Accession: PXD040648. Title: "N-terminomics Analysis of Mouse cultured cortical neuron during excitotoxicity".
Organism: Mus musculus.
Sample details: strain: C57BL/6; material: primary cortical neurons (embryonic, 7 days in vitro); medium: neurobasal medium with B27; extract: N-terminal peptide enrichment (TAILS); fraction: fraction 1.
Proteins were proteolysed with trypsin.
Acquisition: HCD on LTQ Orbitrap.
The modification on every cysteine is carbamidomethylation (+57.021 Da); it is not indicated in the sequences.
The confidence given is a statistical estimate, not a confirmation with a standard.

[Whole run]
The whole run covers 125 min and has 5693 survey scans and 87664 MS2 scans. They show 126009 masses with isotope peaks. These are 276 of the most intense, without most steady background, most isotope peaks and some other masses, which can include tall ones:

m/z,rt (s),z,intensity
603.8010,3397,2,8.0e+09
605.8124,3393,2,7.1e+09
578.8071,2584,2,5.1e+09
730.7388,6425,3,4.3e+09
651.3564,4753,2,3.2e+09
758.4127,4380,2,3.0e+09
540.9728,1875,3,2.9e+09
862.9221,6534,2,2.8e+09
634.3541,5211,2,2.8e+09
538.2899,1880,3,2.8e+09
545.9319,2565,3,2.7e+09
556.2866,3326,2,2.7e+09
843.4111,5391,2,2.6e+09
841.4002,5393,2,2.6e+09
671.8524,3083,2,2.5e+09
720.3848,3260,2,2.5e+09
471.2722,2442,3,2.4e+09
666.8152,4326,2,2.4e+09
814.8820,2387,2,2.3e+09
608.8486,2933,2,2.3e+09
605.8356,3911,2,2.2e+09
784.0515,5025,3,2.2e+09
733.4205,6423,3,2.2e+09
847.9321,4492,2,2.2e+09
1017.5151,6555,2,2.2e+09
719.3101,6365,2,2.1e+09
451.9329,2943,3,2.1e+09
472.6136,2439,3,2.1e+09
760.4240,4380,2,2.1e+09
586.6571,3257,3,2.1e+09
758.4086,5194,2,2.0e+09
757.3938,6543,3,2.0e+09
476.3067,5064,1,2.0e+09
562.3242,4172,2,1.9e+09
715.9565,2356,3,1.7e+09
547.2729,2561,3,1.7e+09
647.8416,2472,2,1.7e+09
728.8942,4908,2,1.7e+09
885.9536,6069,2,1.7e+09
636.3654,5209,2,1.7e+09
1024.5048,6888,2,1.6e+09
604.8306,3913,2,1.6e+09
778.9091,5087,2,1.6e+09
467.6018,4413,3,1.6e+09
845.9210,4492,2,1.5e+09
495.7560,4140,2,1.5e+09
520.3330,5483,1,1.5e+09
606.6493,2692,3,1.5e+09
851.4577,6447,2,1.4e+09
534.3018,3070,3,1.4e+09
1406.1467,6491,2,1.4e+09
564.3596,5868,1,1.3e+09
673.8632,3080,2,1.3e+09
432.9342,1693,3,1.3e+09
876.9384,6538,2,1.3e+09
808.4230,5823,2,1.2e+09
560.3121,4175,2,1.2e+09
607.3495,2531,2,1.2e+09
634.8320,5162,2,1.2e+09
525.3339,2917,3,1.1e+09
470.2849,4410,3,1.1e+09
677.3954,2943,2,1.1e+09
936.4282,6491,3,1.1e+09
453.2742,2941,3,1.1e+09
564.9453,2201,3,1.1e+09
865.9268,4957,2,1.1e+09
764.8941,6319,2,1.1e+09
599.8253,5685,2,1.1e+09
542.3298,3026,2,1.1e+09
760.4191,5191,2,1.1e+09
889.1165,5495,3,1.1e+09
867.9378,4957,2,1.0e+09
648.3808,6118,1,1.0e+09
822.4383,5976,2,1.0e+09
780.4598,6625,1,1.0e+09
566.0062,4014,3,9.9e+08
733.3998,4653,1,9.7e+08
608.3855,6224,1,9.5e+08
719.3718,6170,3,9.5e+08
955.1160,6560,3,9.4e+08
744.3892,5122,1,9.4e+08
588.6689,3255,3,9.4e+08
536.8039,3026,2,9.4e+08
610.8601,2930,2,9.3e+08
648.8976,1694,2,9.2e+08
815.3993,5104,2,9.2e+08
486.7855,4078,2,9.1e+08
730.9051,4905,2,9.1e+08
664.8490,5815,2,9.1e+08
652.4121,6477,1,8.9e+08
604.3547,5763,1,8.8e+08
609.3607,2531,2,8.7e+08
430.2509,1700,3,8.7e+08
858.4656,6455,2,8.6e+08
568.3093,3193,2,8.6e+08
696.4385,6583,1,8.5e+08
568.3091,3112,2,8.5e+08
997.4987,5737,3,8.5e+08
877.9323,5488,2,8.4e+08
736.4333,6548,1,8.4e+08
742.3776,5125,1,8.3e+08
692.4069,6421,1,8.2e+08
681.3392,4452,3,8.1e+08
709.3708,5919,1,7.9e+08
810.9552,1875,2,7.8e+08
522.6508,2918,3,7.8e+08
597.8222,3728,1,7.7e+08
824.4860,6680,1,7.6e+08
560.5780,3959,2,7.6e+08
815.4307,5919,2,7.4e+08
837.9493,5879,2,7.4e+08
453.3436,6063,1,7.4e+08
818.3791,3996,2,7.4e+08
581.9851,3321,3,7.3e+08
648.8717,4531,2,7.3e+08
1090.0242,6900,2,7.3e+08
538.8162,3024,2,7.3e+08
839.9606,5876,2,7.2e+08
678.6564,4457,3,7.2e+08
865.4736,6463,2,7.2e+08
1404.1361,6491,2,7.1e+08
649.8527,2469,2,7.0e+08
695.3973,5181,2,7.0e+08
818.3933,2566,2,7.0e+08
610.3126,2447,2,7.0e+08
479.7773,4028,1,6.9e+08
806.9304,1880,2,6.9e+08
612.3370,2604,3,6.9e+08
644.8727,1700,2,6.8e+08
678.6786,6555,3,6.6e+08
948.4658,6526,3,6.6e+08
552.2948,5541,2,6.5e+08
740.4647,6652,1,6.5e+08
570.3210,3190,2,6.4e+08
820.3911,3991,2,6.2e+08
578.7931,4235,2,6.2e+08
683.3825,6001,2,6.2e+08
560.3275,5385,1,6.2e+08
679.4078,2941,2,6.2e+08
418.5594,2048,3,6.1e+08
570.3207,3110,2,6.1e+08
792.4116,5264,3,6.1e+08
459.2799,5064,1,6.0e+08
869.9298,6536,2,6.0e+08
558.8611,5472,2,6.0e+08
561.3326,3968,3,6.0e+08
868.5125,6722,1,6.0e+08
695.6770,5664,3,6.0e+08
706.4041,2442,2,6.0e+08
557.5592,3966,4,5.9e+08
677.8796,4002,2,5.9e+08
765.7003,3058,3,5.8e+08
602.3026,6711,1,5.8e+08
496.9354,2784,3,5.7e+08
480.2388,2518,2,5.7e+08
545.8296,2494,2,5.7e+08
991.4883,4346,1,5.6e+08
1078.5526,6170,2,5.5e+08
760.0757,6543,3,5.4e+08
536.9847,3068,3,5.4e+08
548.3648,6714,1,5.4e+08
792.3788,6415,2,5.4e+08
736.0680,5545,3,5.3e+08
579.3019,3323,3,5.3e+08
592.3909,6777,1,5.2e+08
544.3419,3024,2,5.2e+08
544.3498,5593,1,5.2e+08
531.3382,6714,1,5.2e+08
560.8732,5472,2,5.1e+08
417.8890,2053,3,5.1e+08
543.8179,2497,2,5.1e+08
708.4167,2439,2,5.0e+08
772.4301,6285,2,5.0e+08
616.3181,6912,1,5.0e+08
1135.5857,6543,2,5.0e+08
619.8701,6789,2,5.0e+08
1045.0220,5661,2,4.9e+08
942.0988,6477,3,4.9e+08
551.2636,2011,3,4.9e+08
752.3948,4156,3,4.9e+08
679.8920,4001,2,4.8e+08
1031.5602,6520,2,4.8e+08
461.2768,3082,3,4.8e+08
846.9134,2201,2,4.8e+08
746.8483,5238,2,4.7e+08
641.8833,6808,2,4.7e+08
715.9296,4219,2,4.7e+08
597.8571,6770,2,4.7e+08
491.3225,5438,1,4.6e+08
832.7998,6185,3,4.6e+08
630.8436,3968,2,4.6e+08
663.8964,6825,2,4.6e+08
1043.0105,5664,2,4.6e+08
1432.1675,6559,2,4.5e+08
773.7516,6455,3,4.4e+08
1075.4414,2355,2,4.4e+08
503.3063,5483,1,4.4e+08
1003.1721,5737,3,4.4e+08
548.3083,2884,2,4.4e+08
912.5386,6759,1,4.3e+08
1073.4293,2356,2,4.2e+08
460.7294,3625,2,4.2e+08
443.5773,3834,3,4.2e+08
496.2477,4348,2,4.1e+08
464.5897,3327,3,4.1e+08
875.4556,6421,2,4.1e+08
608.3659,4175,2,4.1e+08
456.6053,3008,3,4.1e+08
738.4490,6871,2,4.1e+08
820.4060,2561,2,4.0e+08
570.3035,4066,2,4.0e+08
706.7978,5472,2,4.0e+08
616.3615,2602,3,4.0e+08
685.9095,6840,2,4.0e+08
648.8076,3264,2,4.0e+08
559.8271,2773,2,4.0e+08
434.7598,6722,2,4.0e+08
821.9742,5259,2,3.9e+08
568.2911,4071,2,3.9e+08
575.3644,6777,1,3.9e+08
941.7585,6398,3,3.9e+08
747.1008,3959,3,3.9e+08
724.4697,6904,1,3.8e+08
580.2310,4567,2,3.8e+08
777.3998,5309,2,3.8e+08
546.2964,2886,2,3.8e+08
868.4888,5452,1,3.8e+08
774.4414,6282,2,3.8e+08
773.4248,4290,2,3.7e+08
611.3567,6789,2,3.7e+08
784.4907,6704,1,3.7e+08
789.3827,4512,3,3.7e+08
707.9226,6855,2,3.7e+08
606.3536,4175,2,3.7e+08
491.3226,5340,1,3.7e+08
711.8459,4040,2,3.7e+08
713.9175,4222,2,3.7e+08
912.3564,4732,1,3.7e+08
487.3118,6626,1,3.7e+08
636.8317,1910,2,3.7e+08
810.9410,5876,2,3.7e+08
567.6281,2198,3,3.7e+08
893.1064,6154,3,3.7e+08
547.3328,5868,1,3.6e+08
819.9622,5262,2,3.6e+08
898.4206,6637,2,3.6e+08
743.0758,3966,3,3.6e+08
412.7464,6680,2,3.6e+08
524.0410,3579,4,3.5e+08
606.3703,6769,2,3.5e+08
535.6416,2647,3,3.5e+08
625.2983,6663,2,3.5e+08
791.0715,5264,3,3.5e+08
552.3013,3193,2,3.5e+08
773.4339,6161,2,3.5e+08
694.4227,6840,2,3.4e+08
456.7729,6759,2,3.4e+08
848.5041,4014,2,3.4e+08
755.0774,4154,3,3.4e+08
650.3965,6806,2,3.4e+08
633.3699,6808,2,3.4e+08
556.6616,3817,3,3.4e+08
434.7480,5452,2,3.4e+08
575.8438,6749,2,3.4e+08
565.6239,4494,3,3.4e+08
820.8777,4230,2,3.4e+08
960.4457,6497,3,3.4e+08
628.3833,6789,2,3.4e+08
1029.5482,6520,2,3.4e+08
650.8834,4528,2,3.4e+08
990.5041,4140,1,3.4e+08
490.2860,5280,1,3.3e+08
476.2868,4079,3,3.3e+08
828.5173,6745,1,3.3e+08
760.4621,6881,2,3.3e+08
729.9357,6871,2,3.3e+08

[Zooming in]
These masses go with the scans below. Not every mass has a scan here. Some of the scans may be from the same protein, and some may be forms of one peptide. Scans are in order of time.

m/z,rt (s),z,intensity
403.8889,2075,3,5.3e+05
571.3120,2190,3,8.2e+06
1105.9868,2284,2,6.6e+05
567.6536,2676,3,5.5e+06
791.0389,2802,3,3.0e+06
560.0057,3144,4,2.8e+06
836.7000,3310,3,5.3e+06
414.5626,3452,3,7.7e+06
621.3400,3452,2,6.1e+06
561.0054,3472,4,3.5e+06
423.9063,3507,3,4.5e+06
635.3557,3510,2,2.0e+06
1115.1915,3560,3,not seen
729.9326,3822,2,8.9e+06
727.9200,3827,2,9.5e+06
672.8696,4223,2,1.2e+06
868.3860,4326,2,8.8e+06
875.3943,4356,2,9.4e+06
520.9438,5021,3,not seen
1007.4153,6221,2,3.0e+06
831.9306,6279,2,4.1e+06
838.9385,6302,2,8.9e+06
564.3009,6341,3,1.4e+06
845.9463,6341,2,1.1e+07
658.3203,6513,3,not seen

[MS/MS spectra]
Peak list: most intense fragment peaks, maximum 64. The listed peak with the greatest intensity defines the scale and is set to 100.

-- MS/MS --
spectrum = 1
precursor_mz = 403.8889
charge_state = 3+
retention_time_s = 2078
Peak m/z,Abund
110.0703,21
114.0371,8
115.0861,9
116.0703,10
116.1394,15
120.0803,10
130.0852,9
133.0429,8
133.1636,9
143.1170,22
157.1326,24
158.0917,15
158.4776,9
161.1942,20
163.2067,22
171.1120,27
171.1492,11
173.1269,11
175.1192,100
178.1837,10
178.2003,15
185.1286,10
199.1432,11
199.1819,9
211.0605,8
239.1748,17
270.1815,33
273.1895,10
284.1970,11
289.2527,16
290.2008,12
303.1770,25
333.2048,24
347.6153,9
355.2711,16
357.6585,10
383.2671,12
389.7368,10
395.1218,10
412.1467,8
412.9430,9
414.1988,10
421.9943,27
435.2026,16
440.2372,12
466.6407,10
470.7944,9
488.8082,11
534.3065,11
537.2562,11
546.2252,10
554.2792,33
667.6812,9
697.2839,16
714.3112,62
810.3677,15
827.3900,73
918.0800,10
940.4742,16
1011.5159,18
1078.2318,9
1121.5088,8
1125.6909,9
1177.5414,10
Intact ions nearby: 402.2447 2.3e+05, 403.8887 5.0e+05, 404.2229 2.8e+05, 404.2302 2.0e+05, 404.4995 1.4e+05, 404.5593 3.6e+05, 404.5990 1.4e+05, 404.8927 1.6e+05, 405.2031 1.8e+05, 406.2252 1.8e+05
Plausible peptides:
1. [Dimethyl]-AVAILCNHQR, probable
Matched peaks: [(175.1192, "y1"), (303.1770, "y2"), (440.2372, "y3"), (554.2792, "y4"), (714.3112, "y5"), (357.6585, "y5^2"), (827.3900, "y6"), (414.1988, "y6^2"), (940.4742, "y7"), (1011.5159, "y8"), (199.1432, "b2"), (270.1815, "b3"), (383.2671, "b4"), (158.0917, "y1-17"), (537.2562, "y4-17"), (697.2839, "y5-17"), (810.3677, "y6-17"), (171.1492, "a2"), (355.2711, "a4"), (143.1170, "VA-28 internal"), (157.1326, "AI-28 internal"), (171.1120, "VA internal"), (185.1286, "AI internal"), (284.1970, "VAI internal"), (110.0703, "imm. H"), (133.0429, "imm. C(cam)")]

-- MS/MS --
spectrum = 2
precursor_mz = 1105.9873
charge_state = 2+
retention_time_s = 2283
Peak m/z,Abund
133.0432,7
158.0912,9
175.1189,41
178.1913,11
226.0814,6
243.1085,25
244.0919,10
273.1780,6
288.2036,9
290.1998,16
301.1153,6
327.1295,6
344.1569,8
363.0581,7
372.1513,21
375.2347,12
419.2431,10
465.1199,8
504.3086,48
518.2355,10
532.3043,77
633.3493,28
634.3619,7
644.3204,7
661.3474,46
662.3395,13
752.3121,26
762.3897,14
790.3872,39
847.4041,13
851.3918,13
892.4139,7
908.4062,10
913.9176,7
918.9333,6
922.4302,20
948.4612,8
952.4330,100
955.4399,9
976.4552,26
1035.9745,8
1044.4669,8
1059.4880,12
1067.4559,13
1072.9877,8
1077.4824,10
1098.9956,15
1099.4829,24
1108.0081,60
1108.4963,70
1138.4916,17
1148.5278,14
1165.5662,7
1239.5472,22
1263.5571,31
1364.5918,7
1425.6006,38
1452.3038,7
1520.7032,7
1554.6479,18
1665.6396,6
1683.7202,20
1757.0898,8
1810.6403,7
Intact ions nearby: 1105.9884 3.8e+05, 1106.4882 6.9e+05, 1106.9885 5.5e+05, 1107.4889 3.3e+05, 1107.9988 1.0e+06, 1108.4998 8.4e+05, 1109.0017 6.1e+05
Plausible peptides:
1. AGNEK[Methyl]E[Methyl]EGETADTVGCCSLR, possible
2. AGNE[Methyl]K[Methyl]EEGETADTVGCCSLR, unlikely
Matched peaks for the leading candidate: [(175.1189, "y1"), (288.2036, "y2"), (375.2347, "y3"), (752.3121, "y6"), (851.3918, "y7"), (952.4330, "y8"), (1067.4559, "y9"), (1138.4916, "y10"), (1239.5472, "y11"), (1425.6006, "y13"), (1554.6479, "y14"), (243.1085, "b3"), (372.1513, "b4"), (158.0912, "y1-17"), (518.2355, "y4-17"), (226.0814, "b3-17"), (344.1569, "a4"), (301.1153, "GNE internal"), (465.1199, "GCCS internal"), (133.0432, "imm. C(cam)")]

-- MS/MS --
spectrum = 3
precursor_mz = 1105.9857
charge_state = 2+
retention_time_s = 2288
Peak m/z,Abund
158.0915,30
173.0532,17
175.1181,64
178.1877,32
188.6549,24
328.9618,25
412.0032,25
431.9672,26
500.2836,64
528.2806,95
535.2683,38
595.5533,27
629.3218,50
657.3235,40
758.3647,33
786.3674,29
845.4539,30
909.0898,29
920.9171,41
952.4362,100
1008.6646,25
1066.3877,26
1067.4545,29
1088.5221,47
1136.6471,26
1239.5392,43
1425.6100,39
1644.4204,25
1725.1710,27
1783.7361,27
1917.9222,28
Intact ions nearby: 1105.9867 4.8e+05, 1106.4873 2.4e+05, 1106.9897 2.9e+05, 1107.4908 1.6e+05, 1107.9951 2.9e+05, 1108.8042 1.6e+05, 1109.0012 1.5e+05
Plausible peptides:
1. AGNE[Methyl]K[Methyl]EEGETADTVGCCSLR, unlikely
2. AGNEK[Methyl]E[Methyl]EGETADTVGCCSLR, unlikely
Matched peaks for the leading candidate: [(175.1181, "y1"), (535.2683, "y4"), (952.4362, "y8"), (1067.4545, "y9"), (1239.5392, "y11"), (1425.6100, "y13"), (528.2806, "b5"), (657.3235, "b6"), (786.3674, "b7"), (158.0915, "y1-17"), (500.2836, "a5"), (758.3647, "a7")]

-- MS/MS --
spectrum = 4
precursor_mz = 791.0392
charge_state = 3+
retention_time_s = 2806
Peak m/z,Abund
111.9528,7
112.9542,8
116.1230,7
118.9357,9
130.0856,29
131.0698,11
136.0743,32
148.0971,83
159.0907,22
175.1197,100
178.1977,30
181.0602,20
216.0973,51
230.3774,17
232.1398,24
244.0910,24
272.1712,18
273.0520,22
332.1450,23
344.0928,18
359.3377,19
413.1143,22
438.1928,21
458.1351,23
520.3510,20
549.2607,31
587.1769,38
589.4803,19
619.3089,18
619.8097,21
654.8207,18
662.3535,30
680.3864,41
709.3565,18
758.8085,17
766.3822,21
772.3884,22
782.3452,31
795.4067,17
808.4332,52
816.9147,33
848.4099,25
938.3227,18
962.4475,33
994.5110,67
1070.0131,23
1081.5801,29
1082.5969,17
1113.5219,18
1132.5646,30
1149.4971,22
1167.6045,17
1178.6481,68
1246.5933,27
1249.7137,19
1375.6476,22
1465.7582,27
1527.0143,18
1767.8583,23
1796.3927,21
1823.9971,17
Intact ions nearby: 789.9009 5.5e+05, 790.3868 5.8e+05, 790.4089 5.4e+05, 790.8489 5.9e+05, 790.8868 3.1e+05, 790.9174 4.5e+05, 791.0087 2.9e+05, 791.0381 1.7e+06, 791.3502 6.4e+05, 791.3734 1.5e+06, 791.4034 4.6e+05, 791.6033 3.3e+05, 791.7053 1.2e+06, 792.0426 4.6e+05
Plausible peptides:
1. SQGTYSDTK[Methyl]E[Methyl]NGINGELTSADR, unlikely
2. SQGTYSD[Methyl]TK[Methyl]ENGINGELTSADR, unlikely
Matched peaks for the leading candidate: [(175.1197, "y1"), (549.2607, "y5"), (662.3535, "y6"), (848.4099, "y8"), (962.4475, "y9"), (1132.5646, "y11"), (1246.5933, "y12"), (766.3822, "y14^2"), (816.9147, "y15^2"), (216.0973, "b2"), (1070.0131, "y20-17^2"), (782.3452, "b15-17^2"), (136.0743, "imm. Y")]

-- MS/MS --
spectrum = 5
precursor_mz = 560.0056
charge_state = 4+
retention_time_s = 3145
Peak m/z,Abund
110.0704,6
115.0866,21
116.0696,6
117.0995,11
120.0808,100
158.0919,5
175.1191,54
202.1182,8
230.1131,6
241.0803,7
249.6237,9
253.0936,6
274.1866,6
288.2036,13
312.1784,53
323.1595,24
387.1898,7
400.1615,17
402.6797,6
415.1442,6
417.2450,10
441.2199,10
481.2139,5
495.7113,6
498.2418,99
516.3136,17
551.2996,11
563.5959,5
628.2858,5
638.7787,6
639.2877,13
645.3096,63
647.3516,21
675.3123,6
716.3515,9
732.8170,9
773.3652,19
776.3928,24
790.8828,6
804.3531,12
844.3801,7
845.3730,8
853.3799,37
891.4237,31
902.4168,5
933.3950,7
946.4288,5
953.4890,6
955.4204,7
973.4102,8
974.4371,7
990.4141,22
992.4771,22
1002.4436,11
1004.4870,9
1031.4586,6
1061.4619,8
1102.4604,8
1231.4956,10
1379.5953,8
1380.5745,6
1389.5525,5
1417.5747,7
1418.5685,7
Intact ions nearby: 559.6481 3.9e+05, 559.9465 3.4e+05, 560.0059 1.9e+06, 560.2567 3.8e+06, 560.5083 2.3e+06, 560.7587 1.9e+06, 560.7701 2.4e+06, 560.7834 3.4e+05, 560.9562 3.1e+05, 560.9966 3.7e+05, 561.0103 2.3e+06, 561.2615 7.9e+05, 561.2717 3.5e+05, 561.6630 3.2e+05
Plausible peptides:
1. [Dimethyl]-NANGFPYREEEEGAFGEHR, probable
Matched peaks: [(175.1191, "y1"), (312.1784, "y2"), (441.2199, "y3"), (498.2418, "y4"), (249.6237, "y4^2"), (645.3096, "y5"), (323.1595, "y5^2"), (716.3515, "y6"), (773.3652, "y7"), (387.1898, "y7^2"), (902.4168, "y8"), (1031.4586, "y9"), (853.3799, "y14^2"), (955.4204, "y16^2"), (675.3123, "y17^3"), (732.8170, "b12^2"), (158.0919, "y1-17"), (481.2139, "y4-17"), (628.2858, "y5-17"), (844.3801, "y14-18^2"), (946.4288, "y16-18^2"), (115.0866, "a1"), (804.3531, "PYREEE internal"), (110.0704, "imm. H"), (120.0808, "imm. F")]

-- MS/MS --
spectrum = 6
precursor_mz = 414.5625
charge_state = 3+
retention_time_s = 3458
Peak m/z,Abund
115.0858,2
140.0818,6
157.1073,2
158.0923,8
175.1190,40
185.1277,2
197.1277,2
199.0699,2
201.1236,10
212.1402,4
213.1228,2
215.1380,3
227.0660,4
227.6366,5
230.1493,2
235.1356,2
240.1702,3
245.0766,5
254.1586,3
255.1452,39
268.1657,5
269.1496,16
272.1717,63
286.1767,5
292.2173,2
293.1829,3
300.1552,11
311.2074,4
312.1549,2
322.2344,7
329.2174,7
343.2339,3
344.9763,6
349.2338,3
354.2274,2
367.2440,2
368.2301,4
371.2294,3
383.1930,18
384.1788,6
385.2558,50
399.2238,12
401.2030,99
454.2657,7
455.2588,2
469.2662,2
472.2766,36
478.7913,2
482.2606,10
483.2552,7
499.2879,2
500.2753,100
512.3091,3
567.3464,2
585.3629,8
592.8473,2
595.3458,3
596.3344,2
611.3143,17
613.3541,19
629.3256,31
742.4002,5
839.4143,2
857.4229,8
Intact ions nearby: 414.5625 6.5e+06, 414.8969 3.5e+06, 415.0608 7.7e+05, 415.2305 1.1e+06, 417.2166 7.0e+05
Plausible peptides:
1. EK[Dimethyl]DVLEDIPR, probable
Matched peaks: [(175.1190, "y1"), (272.1717, "y2"), (385.2558, "y3"), (629.3256, "y5"), (286.1767, "b2"), (401.2030, "b3"), (500.2753, "b4"), (613.3541, "b5"), (742.4002, "b6"), (857.4229, "b7"), (157.1073, "y1-18"), (158.0923, "y1-17"), (255.1452, "y2-17"), (367.2440, "y3-18"), (368.2301, "y3-17"), (483.2552, "y4-17"), (611.3143, "y5-18"), (268.1657, "b2-18"), (269.1496, "b2-17"), (383.1930, "b3-18"), (384.1788, "b3-17"), (482.2606, "b4-18"), (595.3458, "b5-18"), (596.3344, "b5-17"), (839.4143, "b7-18"), (472.2766, "a4"), (585.3629, "a5"), (227.0660, "ED-18 internal"), (245.0766, "ED internal"), (371.2294, "K[Dimethyl]DV internal")]

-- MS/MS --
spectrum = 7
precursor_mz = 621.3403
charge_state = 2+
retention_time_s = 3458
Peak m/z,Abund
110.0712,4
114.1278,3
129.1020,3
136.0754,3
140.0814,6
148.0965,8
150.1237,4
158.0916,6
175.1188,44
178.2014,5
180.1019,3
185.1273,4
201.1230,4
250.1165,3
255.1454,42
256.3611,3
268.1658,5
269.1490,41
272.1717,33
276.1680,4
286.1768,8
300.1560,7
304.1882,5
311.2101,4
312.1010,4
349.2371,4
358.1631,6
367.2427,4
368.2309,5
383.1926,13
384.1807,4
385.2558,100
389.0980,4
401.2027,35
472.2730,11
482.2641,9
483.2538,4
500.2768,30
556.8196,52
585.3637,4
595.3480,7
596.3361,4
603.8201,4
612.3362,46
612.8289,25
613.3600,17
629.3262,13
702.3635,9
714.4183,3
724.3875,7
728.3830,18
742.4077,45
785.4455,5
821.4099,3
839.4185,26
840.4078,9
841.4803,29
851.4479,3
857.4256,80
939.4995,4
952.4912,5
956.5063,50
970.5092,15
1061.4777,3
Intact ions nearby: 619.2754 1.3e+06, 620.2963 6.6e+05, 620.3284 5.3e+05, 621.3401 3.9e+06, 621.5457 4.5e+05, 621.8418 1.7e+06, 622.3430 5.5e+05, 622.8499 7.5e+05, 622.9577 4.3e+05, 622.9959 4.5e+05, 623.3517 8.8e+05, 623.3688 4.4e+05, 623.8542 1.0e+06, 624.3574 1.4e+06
Same neutral mass as scan 6, in a different charge state and at about the same time. Recurring here: scan 6's b3, b4, b5, b7, y1, y2, y3 and y5.
Plausible peptides:
1. EK[Dimethyl]DVLEDIPR, probable
Matched peaks: [(175.1188, "y1"), (272.1717, "y2"), (385.2558, "y3"), (629.3262, "y5"), (841.4803, "y7"), (956.5063, "y8"), (556.8196, "y9^2"), (286.1768, "b2"), (401.2027, "b3"), (500.2768, "b4"), (613.3600, "b5"), (857.4256, "b7"), (970.5092, "b8"), (158.0916, "y1-17"), (255.1454, "y2-17"), (367.2427, "y3-18"), (368.2309, "y3-17"), (268.1658, "b2-18"), (269.1490, "b2-17"), (383.1926, "b3-18"), (384.1807, "b3-17"), (482.2641, "b4-18"), (595.3480, "b5-18"), (724.3875, "b6-18"), (839.4185, "b7-18"), (952.4912, "b8-18"), (585.3637, "a5"), (612.3362, "parent-18^2"), (612.8289, "parent-17^2"), (358.1631, "LED internal")]

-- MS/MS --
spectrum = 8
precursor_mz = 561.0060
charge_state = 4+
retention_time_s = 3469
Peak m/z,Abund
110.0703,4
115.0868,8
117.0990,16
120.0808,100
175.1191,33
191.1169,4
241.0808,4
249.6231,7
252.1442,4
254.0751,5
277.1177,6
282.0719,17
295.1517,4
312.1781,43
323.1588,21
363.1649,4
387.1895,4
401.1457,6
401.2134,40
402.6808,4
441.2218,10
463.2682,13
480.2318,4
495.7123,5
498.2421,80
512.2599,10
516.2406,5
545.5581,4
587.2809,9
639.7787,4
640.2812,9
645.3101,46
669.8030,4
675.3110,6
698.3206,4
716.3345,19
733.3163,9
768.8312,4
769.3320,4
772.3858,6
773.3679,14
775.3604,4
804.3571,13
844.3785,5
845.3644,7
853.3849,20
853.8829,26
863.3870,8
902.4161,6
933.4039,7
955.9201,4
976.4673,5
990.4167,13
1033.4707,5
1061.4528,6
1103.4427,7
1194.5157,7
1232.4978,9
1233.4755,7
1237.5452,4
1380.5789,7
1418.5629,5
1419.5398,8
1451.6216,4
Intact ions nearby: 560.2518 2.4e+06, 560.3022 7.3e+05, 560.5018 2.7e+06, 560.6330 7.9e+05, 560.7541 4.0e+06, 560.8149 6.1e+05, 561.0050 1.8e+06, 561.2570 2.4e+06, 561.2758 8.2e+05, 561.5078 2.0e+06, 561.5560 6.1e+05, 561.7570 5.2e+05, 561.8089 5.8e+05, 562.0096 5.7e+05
Compared with scan 5, this peptide measures about 4.00 Da heavier. Shared peaks include scan 5's y4^2, y5, y5^2, y7, y7^2, y8, y14^2 and y17^3.
Plausible peptides:
1. [Dimethyl:2H(4)]-NANGFPYREEEEGAFGEHR, probable
Matched peaks: [(175.1191, "y1"), (312.1781, "y2"), (441.2218, "y3"), (498.2421, "y4"), (249.6231, "y4^2"), (645.3101, "y5"), (323.1588, "y5^2"), (773.3679, "y7"), (387.1895, "y7^2"), (902.4161, "y8"), (853.3849, "y14^2"), (675.3110, "y17^3"), (295.1517, "y2-17"), (480.2318, "y4-18"), (844.3785, "y14-18^2"), (1451.6216, "b12-17"), (863.3870, "b15-18^2"), (804.3571, "PYREEE internal"), (110.0703, "imm. H"), (120.0808, "imm. F"), (853.8829, "y14^2 isotope")]

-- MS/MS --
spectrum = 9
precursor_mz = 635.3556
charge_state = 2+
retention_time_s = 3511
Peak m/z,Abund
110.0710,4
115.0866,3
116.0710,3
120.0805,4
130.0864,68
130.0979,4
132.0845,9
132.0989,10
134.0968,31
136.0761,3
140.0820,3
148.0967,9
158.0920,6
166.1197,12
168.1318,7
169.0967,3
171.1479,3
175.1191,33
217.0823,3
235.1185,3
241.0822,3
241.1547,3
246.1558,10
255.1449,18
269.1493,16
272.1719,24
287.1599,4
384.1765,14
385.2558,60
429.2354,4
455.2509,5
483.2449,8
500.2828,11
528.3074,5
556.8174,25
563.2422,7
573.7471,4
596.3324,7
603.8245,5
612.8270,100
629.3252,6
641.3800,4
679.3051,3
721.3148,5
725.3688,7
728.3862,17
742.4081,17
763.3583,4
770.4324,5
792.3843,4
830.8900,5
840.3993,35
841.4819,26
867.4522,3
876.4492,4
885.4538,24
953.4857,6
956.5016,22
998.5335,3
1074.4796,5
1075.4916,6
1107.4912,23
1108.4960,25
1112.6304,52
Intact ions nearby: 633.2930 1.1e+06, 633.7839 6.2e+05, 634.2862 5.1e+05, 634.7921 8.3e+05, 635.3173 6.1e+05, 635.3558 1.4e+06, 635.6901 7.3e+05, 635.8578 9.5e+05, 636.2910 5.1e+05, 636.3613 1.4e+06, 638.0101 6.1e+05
Compared with scan 7, the neutral mass is about 28.03 Da heavier. Shared peaks include scan 7's y1, y2, y3, y5, y7, y8 and y9^2. Shifted by that mass: scan 7's b3 to 429.2354, b4 to 528.3074, b5 to 641.3800, b7 to 885.4538, b8 to 998.5335.
Plausible peptides:
1. [Dimethyl]-EK[Dimethyl]DVLEDIPR, probable
Matched peaks: [(175.1191, "y1"), (272.1719, "y2"), (385.2558, "y3"), (500.2828, "y4"), (629.3252, "y5"), (742.4081, "y6"), (841.4819, "y7"), (956.5016, "y8"), (1112.6304, "y9"), (556.8174, "y9^2"), (429.2354, "b3"), (528.3074, "b4"), (641.3800, "b5"), (770.4324, "b6"), (885.4538, "b7"), (998.5335, "b8"), (158.0920, "y1-17"), (255.1449, "y2-17"), (867.4522, "b7-18"), (130.0864, "a1")]

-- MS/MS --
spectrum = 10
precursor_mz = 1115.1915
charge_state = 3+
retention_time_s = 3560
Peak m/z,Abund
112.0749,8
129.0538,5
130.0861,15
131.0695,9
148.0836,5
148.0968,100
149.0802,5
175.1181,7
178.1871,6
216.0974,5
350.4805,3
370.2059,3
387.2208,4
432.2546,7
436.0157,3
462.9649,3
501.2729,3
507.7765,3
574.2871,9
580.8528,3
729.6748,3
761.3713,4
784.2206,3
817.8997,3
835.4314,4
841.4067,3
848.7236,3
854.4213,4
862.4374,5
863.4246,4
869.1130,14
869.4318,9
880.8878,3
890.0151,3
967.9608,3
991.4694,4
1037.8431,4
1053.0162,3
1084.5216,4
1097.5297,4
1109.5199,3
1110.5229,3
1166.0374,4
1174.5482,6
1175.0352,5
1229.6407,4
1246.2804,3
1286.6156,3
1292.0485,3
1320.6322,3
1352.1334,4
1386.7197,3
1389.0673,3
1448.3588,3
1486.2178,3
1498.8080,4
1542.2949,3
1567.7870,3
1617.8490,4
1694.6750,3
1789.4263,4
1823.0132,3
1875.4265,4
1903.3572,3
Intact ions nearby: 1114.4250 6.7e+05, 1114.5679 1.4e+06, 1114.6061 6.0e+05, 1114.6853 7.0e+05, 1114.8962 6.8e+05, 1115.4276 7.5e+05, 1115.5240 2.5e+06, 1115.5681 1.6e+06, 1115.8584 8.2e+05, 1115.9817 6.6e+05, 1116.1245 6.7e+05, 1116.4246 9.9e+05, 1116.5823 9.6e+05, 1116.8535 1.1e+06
Plausible peptides: no peptide assigned

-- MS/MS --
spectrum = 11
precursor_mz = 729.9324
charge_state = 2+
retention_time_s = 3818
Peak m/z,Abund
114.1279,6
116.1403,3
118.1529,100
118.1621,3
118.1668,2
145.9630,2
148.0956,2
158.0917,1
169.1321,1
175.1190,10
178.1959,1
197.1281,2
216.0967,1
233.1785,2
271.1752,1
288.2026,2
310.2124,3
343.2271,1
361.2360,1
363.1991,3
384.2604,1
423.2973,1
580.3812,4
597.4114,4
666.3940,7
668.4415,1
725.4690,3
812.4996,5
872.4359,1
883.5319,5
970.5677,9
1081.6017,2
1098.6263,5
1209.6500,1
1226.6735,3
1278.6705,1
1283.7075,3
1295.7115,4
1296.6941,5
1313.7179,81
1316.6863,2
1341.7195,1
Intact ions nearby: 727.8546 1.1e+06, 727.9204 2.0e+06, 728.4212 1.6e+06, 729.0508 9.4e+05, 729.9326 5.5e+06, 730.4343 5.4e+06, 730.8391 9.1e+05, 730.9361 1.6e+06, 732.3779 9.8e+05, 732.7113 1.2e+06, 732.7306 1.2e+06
Plausible peptides:
1. [Dimethyl:2H(4)]-LSQQSASGAPVLLR, probable
Matched peaks: [(175.1190, "y1"), (288.2026, "y2"), (597.4114, "y5"), (668.4415, "y6"), (725.4690, "y7"), (812.4996, "y8"), (883.5319, "y9"), (970.5677, "y10"), (1098.6263, "y11"), (1226.6735, "y12"), (1313.7179, "y13"), (233.1785, "b2"), (361.2360, "b3"), (158.0917, "y1-17"), (271.1752, "y2-17"), (384.2604, "y3-17"), (580.3812, "y5-17"), (1081.6017, "y11-17"), (1209.6500, "y12-17"), (1295.7115, "y13-18"), (1296.6941, "y13-17"), (343.2271, "b3-18"), (118.1529, "a1"), (169.1321, "PV-28 internal"), (197.1281, "PV internal"), (216.0967, "SQ internal"), (310.2124, "PVL internal"), (423.2973, "PVLL internal")]

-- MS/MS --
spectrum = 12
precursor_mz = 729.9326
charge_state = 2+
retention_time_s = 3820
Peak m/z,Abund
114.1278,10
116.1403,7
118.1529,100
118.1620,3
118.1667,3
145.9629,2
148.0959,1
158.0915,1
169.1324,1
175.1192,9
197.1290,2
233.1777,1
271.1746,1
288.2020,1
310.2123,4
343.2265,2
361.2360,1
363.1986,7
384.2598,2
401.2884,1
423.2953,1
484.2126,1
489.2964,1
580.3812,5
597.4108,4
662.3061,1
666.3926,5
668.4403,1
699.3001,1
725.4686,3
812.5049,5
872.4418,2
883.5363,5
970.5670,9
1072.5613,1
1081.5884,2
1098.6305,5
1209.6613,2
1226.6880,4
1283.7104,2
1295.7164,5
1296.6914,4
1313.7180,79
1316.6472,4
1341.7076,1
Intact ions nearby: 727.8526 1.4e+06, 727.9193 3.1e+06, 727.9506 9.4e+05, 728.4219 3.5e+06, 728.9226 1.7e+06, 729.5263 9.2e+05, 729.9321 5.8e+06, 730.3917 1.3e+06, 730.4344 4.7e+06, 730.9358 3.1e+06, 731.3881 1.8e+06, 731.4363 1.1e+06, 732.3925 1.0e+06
Same precursor as scan 11 and at about the same time. Shared peaks include that scan's y6, y7, y8, y9, y10, y11, y12 and y13.
Plausible peptides:
1. [Dimethyl:2H(4)]-LSQQSASGAPVLLR, probable
Matched peaks: [(175.1192, "y1"), (288.2020, "y2"), (401.2884, "y3"), (597.4108, "y5"), (668.4403, "y6"), (725.4686, "y7"), (812.5049, "y8"), (883.5363, "y9"), (970.5670, "y10"), (1098.6305, "y11"), (1226.6880, "y12"), (1313.7180, "y13"), (233.1777, "b2"), (361.2360, "b3"), (489.2964, "b4"), (158.0915, "y1-17"), (271.1746, "y2-17"), (384.2598, "y3-17"), (580.3812, "y5-17"), (1081.5884, "y11-17"), (1209.6613, "y12-17"), (1295.7164, "y13-18"), (1296.6914, "y13-17"), (343.2265, "b3-18"), (118.1529, "a1"), (169.1324, "PV-28 internal"), (197.1290, "PV internal"), (310.2123, "PVL internal"), (423.2953, "PVLL internal")]

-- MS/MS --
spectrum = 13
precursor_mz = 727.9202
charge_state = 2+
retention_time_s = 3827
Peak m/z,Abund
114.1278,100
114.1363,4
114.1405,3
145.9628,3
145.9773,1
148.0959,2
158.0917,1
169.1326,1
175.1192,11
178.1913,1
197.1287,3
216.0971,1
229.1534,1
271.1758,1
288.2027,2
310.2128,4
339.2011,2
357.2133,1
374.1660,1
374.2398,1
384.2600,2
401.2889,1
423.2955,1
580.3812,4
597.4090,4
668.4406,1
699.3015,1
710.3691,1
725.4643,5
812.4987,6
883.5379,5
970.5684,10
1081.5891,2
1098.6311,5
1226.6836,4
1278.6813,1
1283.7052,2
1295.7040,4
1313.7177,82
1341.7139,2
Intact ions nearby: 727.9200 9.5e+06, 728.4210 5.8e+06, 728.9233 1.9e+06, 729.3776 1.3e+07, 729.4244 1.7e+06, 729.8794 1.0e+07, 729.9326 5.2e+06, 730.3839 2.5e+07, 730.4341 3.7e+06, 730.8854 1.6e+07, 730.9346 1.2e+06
Against scan 11, the neutral mass is about 4.02 Da lighter. The peaks in common include scan 11's y6, y7, y8, y9, y10, y11, y12 and y13. Moved by the same mass: that scan's b2 to 229.1534, b3 to 357.2133.
Plausible peptides:
1. [Dimethyl]-LSQQSASGAPVLLR, probable
Matched peaks: [(175.1192, "y1"), (288.2027, "y2"), (401.2889, "y3"), (597.4090, "y5"), (668.4406, "y6"), (725.4643, "y7"), (812.4987, "y8"), (883.5379, "y9"), (970.5684, "y10"), (1098.6311, "y11"), (1226.6836, "y12"), (1313.7177, "y13"), (229.1534, "b2"), (357.2133, "b3"), (158.0917, "y1-17"), (271.1758, "y2-17"), (384.2600, "y3-17"), (580.3812, "y5-17"), (1295.7040, "y13-18"), (339.2011, "b3-18"), (114.1278, "a1"), (169.1326, "PV-28 internal"), (197.1287, "PV internal"), (216.0971, "SQ internal"), (310.2128, "PVL internal"), (374.1660, "QSAS internal"), (423.2955, "PVLL internal")]

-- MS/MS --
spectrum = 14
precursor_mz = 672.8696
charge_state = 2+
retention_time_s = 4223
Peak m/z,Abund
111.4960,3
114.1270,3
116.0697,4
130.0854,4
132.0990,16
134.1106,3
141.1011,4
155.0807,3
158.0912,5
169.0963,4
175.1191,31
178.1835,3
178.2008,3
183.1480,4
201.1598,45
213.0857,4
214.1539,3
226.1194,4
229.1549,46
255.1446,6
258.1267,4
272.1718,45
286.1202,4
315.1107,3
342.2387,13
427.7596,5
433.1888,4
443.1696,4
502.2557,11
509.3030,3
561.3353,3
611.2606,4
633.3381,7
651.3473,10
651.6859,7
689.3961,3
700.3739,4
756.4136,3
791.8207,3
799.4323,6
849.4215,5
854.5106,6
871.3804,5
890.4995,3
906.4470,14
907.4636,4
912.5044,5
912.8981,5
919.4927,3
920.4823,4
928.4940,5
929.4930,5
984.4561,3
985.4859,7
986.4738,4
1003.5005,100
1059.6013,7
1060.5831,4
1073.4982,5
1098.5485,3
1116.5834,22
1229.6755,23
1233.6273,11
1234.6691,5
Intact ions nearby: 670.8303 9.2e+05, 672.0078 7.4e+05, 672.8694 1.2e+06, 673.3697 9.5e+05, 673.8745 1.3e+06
Plausible peptides:
1. [Dimethyl]-SLLPGCQSVISR, probable
Matched peaks: [(175.1191, "y1"), (561.3353, "y5"), (689.3961, "y6"), (849.4215, "y7"), (906.4470, "y8"), (1003.5005, "y9"), (502.2557, "y9^2"), (1116.5834, "y10"), (1229.6755, "y11"), (116.0697, "b1"), (229.1549, "b2"), (342.2387, "b3"), (158.0912, "y1-17"), (985.4859, "y9-18"), (986.4738, "y9-17"), (201.1598, "a2"), (155.0807, "PG internal"), (315.1107, "PGC internal"), (443.1696, "PGCQ internal")]

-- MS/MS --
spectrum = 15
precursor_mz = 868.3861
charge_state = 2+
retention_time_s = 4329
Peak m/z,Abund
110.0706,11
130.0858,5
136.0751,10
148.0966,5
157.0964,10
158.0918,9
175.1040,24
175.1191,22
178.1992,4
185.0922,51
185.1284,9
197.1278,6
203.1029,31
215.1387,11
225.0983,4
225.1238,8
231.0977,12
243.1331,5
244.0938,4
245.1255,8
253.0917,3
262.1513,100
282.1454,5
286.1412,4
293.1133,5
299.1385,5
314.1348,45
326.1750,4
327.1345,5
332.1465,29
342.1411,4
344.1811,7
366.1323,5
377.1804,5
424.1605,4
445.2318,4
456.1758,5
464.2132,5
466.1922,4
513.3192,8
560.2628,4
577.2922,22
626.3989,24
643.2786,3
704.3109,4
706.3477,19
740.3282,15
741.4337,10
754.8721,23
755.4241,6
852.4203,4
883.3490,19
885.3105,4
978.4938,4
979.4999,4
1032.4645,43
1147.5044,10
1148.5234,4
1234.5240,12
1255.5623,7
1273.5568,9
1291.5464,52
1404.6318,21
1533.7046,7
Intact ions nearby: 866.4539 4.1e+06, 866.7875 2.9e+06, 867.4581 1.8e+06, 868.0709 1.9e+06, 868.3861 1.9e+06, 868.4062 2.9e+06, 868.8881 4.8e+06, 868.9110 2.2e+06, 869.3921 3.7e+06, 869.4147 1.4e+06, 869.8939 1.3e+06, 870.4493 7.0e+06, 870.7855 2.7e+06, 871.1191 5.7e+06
Plausible peptides: not identified

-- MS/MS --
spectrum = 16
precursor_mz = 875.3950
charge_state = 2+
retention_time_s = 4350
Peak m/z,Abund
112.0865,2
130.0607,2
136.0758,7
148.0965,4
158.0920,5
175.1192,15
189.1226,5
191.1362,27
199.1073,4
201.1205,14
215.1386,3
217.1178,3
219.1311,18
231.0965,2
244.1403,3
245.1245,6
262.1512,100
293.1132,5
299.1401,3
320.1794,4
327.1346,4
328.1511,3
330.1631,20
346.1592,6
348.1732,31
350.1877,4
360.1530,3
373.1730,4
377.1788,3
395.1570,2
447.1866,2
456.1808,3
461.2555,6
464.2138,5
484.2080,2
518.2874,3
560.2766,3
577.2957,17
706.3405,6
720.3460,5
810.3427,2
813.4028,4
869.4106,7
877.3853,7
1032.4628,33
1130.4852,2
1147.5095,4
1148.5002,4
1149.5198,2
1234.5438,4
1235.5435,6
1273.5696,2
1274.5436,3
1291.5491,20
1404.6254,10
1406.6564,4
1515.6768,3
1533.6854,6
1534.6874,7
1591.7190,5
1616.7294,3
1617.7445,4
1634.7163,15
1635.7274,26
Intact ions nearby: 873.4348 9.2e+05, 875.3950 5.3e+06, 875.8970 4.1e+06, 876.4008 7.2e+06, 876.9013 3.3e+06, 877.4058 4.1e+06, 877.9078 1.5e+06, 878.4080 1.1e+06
Plausible peptides:
1. [Dimethyl]-STELGSDYYELSDSR, probable
Matched peaks: [(175.1192, "y1"), (262.1512, "y2"), (377.1788, "y3"), (464.2138, "y4"), (577.2957, "y5"), (706.3405, "y6"), (869.4106, "y7"), (1032.4628, "y8"), (1147.5095, "y9"), (1234.5438, "y10"), (1291.5491, "y11"), (1404.6254, "y12"), (1533.6854, "y13"), (1634.7163, "y14"), (217.1178, "b2"), (346.1592, "b3"), (158.0920, "y1-17"), (244.1403, "y2-18"), (245.1245, "y2-17"), (360.1530, "y3-17"), (447.1866, "y4-17"), (560.2766, "y5-17"), (1130.4852, "y9-17"), (1515.6768, "y13-18"), (1616.7294, "y14-18"), (199.1073, "b2-18"), (328.1511, "b3-18"), (189.1226, "a2"), (231.0965, "TE internal"), (293.1132, "YE internal"), (299.1401, "YY-28 internal"), (327.1346, "YY internal"), (373.1730, "LGSD internal"), (456.1808, "YYE internal"), (112.0865, "imm. R-17"), (136.0758, "imm. Y"), (1235.5435, "y10 isotope"), (1534.6874, "y13 isotope"), (1617.7445, "y14-18 isotope"), (1635.7274, "y14 isotope")]

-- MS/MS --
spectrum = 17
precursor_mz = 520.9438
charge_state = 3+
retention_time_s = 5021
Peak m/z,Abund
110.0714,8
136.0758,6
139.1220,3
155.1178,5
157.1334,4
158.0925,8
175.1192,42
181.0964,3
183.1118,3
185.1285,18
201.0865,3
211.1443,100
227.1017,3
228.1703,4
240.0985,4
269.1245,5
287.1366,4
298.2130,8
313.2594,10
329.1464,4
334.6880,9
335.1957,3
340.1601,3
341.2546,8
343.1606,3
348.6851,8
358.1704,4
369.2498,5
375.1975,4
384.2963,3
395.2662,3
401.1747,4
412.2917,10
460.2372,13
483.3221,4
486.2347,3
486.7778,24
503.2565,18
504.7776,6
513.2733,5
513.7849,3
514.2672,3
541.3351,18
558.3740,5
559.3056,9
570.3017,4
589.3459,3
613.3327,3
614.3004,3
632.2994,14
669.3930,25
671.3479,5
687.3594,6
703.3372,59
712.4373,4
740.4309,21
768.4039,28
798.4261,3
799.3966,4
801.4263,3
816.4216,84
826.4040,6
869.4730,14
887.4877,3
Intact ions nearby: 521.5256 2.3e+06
Plausible peptides:
1. [Dimethyl]-SDVQVHVPTFTFR, unlikely
Matched peaks: [(175.1192, "y1"), (570.3017, "y4"), (671.3479, "y5"), (768.4039, "y6"), (158.0925, "y1-17"), (110.0714, "imm. H")]

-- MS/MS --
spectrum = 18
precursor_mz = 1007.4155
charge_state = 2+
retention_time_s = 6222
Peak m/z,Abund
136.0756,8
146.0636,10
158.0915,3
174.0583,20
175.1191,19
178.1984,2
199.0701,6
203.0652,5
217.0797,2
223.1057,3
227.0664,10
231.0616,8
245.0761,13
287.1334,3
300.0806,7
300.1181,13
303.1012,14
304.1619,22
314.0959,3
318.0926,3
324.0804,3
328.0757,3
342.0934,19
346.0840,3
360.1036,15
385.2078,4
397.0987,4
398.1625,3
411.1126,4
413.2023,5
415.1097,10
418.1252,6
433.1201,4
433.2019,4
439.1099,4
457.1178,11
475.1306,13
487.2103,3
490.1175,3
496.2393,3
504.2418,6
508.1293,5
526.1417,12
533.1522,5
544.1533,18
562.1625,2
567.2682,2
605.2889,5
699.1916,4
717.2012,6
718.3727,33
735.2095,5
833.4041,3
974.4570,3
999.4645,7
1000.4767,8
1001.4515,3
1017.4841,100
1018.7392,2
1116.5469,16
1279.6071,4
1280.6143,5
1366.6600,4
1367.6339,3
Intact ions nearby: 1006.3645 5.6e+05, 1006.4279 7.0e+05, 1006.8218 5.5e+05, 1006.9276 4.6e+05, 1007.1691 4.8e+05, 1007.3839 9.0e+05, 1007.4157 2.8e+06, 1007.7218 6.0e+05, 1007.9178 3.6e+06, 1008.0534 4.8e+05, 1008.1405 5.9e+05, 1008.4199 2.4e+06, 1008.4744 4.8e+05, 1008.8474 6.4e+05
Plausible peptides:
1. [Acetyl]-MEDDDSYVPSDLTAEER, confident
Matched peaks: [(175.1191, "y1"), (304.1619, "y2"), (433.2019, "y3"), (504.2418, "y4"), (605.2889, "y5"), (718.3727, "y6"), (833.4041, "y7"), (1017.4841, "y9"), (1116.5469, "y10"), (1279.6071, "y11"), (1366.6600, "y12"), (174.0583, "b1"), (303.1012, "b2"), (418.1252, "b3"), (533.1522, "b4"), (735.2095, "b6"), (158.0915, "y1-17"), (287.1334, "y2-17"), (487.2103, "y4-17"), (999.4645, "y9-18"), (1000.4767, "y9-17"), (717.2012, "b6-18"), (146.0636, "a1"), (203.0652, "DS internal"), (217.0797, "ED-28 internal"), (227.0664, "ED-18 internal"), (231.0616, "DD internal"), (245.0761, "ED internal"), (300.0806, "DDS-18 internal"), (300.1181, "PSD internal"), (318.0926, "DDS internal"), (342.0934, "EDD-18 internal"), (360.1036, "EDD internal"), (413.2023, "PSDL internal"), (433.1201, "DDDS internal"), (475.1306, "EDDD internal"), (136.0756, "imm. Y"), (1280.6143, "y11 isotope")]

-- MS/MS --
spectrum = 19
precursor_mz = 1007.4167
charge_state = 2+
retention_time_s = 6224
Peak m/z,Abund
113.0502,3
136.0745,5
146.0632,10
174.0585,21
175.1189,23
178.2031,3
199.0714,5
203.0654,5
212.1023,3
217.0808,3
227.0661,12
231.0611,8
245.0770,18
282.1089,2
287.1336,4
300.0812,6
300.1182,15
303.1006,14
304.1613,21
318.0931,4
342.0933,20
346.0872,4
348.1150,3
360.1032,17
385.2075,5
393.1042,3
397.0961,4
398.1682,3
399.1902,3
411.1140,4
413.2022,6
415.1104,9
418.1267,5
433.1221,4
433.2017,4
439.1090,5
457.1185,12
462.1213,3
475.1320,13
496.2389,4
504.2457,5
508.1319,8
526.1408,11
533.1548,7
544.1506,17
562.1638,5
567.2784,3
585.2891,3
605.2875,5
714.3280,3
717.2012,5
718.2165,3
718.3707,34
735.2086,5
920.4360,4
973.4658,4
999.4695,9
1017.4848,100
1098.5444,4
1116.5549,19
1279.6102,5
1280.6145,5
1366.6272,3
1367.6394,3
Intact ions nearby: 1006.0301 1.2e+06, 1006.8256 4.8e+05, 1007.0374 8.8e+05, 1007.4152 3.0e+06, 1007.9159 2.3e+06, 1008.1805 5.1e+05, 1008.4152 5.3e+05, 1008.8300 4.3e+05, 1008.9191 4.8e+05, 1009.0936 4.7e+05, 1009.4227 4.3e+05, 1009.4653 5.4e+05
Same precursor as scan 18 and at about the same time. Shared peaks include that scan's y2, y3, y4, y5, y6, y9, y10 and y11.
Plausible peptides:
1. [Acetyl]-MEDDDSYVPSDLTAEER, confident
Matched peaks: [(175.1189, "y1"), (304.1613, "y2"), (433.2017, "y3"), (504.2457, "y4"), (605.2875, "y5"), (718.3707, "y6"), (920.4360, "y8"), (1017.4848, "y9"), (1116.5549, "y10"), (1279.6102, "y11"), (174.0585, "b1"), (303.1006, "b2"), (418.1267, "b3"), (533.1548, "b4"), (735.2086, "b6"), (287.1336, "y2-17"), (999.4695, "y9-18"), (1098.5444, "y10-18"), (717.2012, "b6-18"), (146.0632, "a1"), (203.0654, "DS internal"), (217.0808, "ED-28 internal"), (227.0661, "ED-18 internal"), (231.0611, "DD internal"), (245.0770, "ED internal"), (282.1089, "PSD-18 internal"), (300.0812, "DDS-18 internal"), (300.1182, "PSD internal"), (318.0931, "DDS internal"), (342.0933, "EDD-18 internal"), (346.0872, "DDD internal"), (360.1032, "EDD internal"), (399.1902, "VPSD internal"), (413.2022, "PSDL internal"), (433.1221, "DDDS internal"), (475.1320, "EDDD internal"), (585.2891, "PSDLTA internal"), (136.0745, "imm. Y"), (1280.6145, "y11 isotope")]

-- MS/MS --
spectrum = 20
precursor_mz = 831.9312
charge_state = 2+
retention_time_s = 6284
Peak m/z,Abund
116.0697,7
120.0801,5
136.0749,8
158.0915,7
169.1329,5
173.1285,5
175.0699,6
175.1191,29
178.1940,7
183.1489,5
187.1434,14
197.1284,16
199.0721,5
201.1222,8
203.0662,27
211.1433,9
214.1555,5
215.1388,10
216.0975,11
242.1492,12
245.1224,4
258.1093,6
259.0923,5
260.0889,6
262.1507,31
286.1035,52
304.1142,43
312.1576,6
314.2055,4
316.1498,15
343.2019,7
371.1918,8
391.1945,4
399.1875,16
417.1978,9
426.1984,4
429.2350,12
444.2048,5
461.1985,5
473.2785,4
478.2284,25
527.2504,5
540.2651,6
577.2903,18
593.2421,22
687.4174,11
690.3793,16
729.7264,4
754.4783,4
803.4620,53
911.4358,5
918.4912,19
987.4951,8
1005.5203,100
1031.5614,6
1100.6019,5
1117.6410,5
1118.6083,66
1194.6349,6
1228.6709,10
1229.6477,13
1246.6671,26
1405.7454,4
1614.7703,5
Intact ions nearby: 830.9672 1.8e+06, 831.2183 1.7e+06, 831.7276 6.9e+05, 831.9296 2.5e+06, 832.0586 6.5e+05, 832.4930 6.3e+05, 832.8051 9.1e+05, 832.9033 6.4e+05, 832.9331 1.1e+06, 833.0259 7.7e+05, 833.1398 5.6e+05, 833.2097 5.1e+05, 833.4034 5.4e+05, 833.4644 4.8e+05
Plausible peptides:
1. SDTLQISDLLVSESR, confident
Matched peaks: [(175.1191, "y1"), (262.1507, "y2"), (391.1945, "y3"), (478.2284, "y4"), (577.2903, "y5"), (690.3793, "y6"), (803.4620, "y7"), (918.4912, "y8"), (1005.5203, "y9"), (1118.6083, "y10"), (1246.6671, "y11"), (203.0662, "b2"), (304.1142, "b3"), (417.1978, "b4"), (158.0915, "y1-17"), (245.1224, "y2-17"), (461.1985, "y4-17"), (1100.6019, "y10-18"), (1229.6477, "y11-17"), (286.1035, "b3-18"), (399.1875, "b4-18"), (527.2504, "b5-18"), (175.0699, "a2"), (173.1285, "IS-28 internal"), (187.1434, "TL-28 internal"), (197.1284, "TL-18 internal"), (201.1222, "IS internal"), (214.1555, "LQ-28 internal"), (215.1388, "TL internal"), (242.1492, "LQ internal"), (316.1498, "ISD internal"), (429.2350, "ISDL internal")]

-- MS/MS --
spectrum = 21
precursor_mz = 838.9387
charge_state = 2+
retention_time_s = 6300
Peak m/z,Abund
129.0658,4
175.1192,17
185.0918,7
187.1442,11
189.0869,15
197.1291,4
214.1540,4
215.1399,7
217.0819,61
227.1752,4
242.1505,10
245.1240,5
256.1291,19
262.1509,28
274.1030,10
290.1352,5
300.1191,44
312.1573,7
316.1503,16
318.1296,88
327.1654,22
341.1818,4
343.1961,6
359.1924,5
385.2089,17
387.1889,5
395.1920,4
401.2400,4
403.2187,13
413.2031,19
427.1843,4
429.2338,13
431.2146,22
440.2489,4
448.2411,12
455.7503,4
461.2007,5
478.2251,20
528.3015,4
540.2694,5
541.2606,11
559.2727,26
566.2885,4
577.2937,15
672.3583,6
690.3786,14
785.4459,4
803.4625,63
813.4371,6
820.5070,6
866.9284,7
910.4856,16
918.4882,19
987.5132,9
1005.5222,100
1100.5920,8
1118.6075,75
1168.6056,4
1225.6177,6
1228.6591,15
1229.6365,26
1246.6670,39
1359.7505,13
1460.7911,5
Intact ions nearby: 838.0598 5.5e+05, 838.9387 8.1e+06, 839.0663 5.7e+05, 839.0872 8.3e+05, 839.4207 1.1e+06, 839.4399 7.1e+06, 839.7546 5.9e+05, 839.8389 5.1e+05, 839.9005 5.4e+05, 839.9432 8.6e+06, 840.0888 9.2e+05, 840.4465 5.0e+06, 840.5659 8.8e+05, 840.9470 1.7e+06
Plausible peptides: unknown

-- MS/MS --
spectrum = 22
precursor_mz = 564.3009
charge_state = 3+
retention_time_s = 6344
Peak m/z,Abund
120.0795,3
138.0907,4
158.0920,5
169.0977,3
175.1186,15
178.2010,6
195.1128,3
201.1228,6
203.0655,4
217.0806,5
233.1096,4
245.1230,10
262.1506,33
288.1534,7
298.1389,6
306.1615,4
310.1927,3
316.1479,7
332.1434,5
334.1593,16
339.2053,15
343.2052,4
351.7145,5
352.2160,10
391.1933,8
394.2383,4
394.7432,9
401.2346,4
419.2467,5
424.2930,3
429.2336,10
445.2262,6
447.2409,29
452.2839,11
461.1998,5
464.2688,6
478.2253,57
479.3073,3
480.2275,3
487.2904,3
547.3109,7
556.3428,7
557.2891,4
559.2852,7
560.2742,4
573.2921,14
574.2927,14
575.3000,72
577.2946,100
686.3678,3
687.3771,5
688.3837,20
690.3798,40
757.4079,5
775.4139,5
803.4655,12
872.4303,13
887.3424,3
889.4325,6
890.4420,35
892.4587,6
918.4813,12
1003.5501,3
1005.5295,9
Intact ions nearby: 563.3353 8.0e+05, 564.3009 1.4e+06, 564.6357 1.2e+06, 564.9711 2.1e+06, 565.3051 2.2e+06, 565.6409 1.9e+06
Relative to scan 20, this peptide measures about 28.03 Da heavier. The peaks in common include that scan's y2, y3, y4, y5, y6, y7, y8 and y9. Shifted by that mass: that scan's b3 to 332.1434, b4 to 445.2262.
Plausible peptides:
1. [Dimethyl]-SDTLQISDLLVSESR, probable
Matched peaks: [(175.1186, "y1"), (262.1506, "y2"), (391.1933, "y3"), (478.2253, "y4"), (577.2946, "y5"), (690.3798, "y6"), (803.4655, "y7"), (918.4813, "y8"), (1005.5295, "y9"), (332.1434, "b3"), (445.2262, "b4"), (573.2921, "b5"), (686.3678, "b6"), (158.0920, "y1-17"), (245.1230, "y2-17"), (461.1998, "y4-17"), (559.2852, "y5-18"), (560.2742, "y5-17"), (201.1228, "IS internal"), (203.0655, "SD internal"), (217.0806, "DT internal"), (298.1389, "ISD-18 internal"), (316.1479, "ISD internal"), (429.2336, "ISDL internal")]

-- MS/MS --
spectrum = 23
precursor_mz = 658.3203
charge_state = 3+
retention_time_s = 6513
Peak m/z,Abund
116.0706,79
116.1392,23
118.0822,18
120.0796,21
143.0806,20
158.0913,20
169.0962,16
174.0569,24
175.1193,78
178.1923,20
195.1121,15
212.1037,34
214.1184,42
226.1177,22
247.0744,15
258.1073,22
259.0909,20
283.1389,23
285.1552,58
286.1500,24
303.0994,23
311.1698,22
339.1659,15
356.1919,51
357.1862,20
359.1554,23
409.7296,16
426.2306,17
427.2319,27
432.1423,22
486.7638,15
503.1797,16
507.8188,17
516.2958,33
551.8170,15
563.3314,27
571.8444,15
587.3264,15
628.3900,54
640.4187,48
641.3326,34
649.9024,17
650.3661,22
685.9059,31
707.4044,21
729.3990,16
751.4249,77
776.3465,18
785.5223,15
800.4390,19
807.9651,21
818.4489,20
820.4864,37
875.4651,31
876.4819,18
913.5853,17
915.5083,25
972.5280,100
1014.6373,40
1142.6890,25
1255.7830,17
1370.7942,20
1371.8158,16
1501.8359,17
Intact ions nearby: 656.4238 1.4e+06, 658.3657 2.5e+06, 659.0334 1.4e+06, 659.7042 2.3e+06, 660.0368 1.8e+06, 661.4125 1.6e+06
Plausible peptides:
1. [Acetyl]-MEEAEGVAAAPGPASGLAFR, confident
Matched peaks: [(175.1193, "y1"), (563.3314, "y5"), (650.3661, "y6"), (818.4489, "y8"), (409.7296, "y8^2"), (875.4651, "y9"), (972.5280, "y10"), (486.7638, "y10^2"), (174.0569, "b1"), (303.0994, "b2"), (432.1423, "b3"), (503.1797, "b4"), (158.0913, "y1-17"), (800.4390, "y8-18"), (214.1184, "AAA internal"), (226.1177, "APG internal"), (258.1073, "AEG internal"), (311.1698, "AAAP internal"), (426.2306, "PASGL internal"), (120.0796, "imm. F")]

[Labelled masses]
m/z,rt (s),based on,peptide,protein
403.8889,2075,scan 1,[Dimethyl]-AVAILCNHQR,Top1
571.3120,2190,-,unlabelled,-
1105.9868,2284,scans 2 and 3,AGNEK[Methyl]E[Methyl]EGETADTVGCCSLR (site uncertain),Top1
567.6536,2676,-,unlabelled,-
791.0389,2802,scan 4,SQGTYSDTK[Methyl]E[Methyl]NGINGELTSADR (only a guess),"Map2, if the peptide is right"
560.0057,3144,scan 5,[Dimethyl]-NANGFPYREEEEGAFGEHR,Map2
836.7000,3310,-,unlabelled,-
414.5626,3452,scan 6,EK[Dimethyl]DVLEDIPR,Map2
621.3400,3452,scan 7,EK[Dimethyl]DVLEDIPR,Map2
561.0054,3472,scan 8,[Dimethyl:2H(4)]-NANGFPYREEEEGAFGEHR,Map2
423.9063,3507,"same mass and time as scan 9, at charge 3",[Dimethyl]-EK[Dimethyl]DVLEDIPR,Map2
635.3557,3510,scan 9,[Dimethyl]-EK[Dimethyl]DVLEDIPR,Map2
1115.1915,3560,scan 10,unlabelled,-
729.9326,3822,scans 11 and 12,[Dimethyl:2H(4)]-LSQQSASGAPVLLR,Ethe1
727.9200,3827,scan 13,[Dimethyl]-LSQQSASGAPVLLR,Ethe1
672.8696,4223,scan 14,[Dimethyl]-SLLPGCQSVISR,Ethe1
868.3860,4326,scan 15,unlabelled,-
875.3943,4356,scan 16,[Dimethyl]-STELGSDYYELSDSR,Map2
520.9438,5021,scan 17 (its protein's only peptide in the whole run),[Dimethyl]-SDVQVHVPTFTFR (only a guess),"Prkra, if the peptide is right (rests on one peptide)"
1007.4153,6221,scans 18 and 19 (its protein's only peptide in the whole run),[Acetyl]-MEDDDSYVPSDLTAEER,Cyth1 (rests on one peptide)
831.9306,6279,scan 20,SDTLQISDLLVSESR,Map2
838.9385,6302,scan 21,unlabelled,-
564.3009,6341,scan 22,[Dimethyl]-SDTLQISDLLVSESR,Map2
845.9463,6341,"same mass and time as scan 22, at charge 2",[Dimethyl]-SDTLQISDLLVSESR,Map2
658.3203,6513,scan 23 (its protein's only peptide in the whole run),[Acetyl]-MEEAEGVAAAPGPASGLAFR,Retreg3 (rests on one peptide)

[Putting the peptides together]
- Scans 1 and 2: 2 peptides of DNA topoisomerase 1 (Top1, Q04750). These scans cover residues 491-510 and 627-636 of its 767 residues. Scan 3 may belong here too.
- Scans 5, 6, 7, 8, 9, 16, 20 and 22: 4 peptides of Microtubule-associated protein 2 (Map2, P20357). These scans cover residues 44-62, 292-301, 583-597 and 1258-1272 of its 1828 residues. Scan 4 may belong here too.
- Scans 11, 12, 13 and 14: 2 peptides of Persulfide dioxygenase ETHE1, mitochondrial (Ethe1, Q9DCM0). These scans cover residues 13-26 and 93-104 of its 254 residues.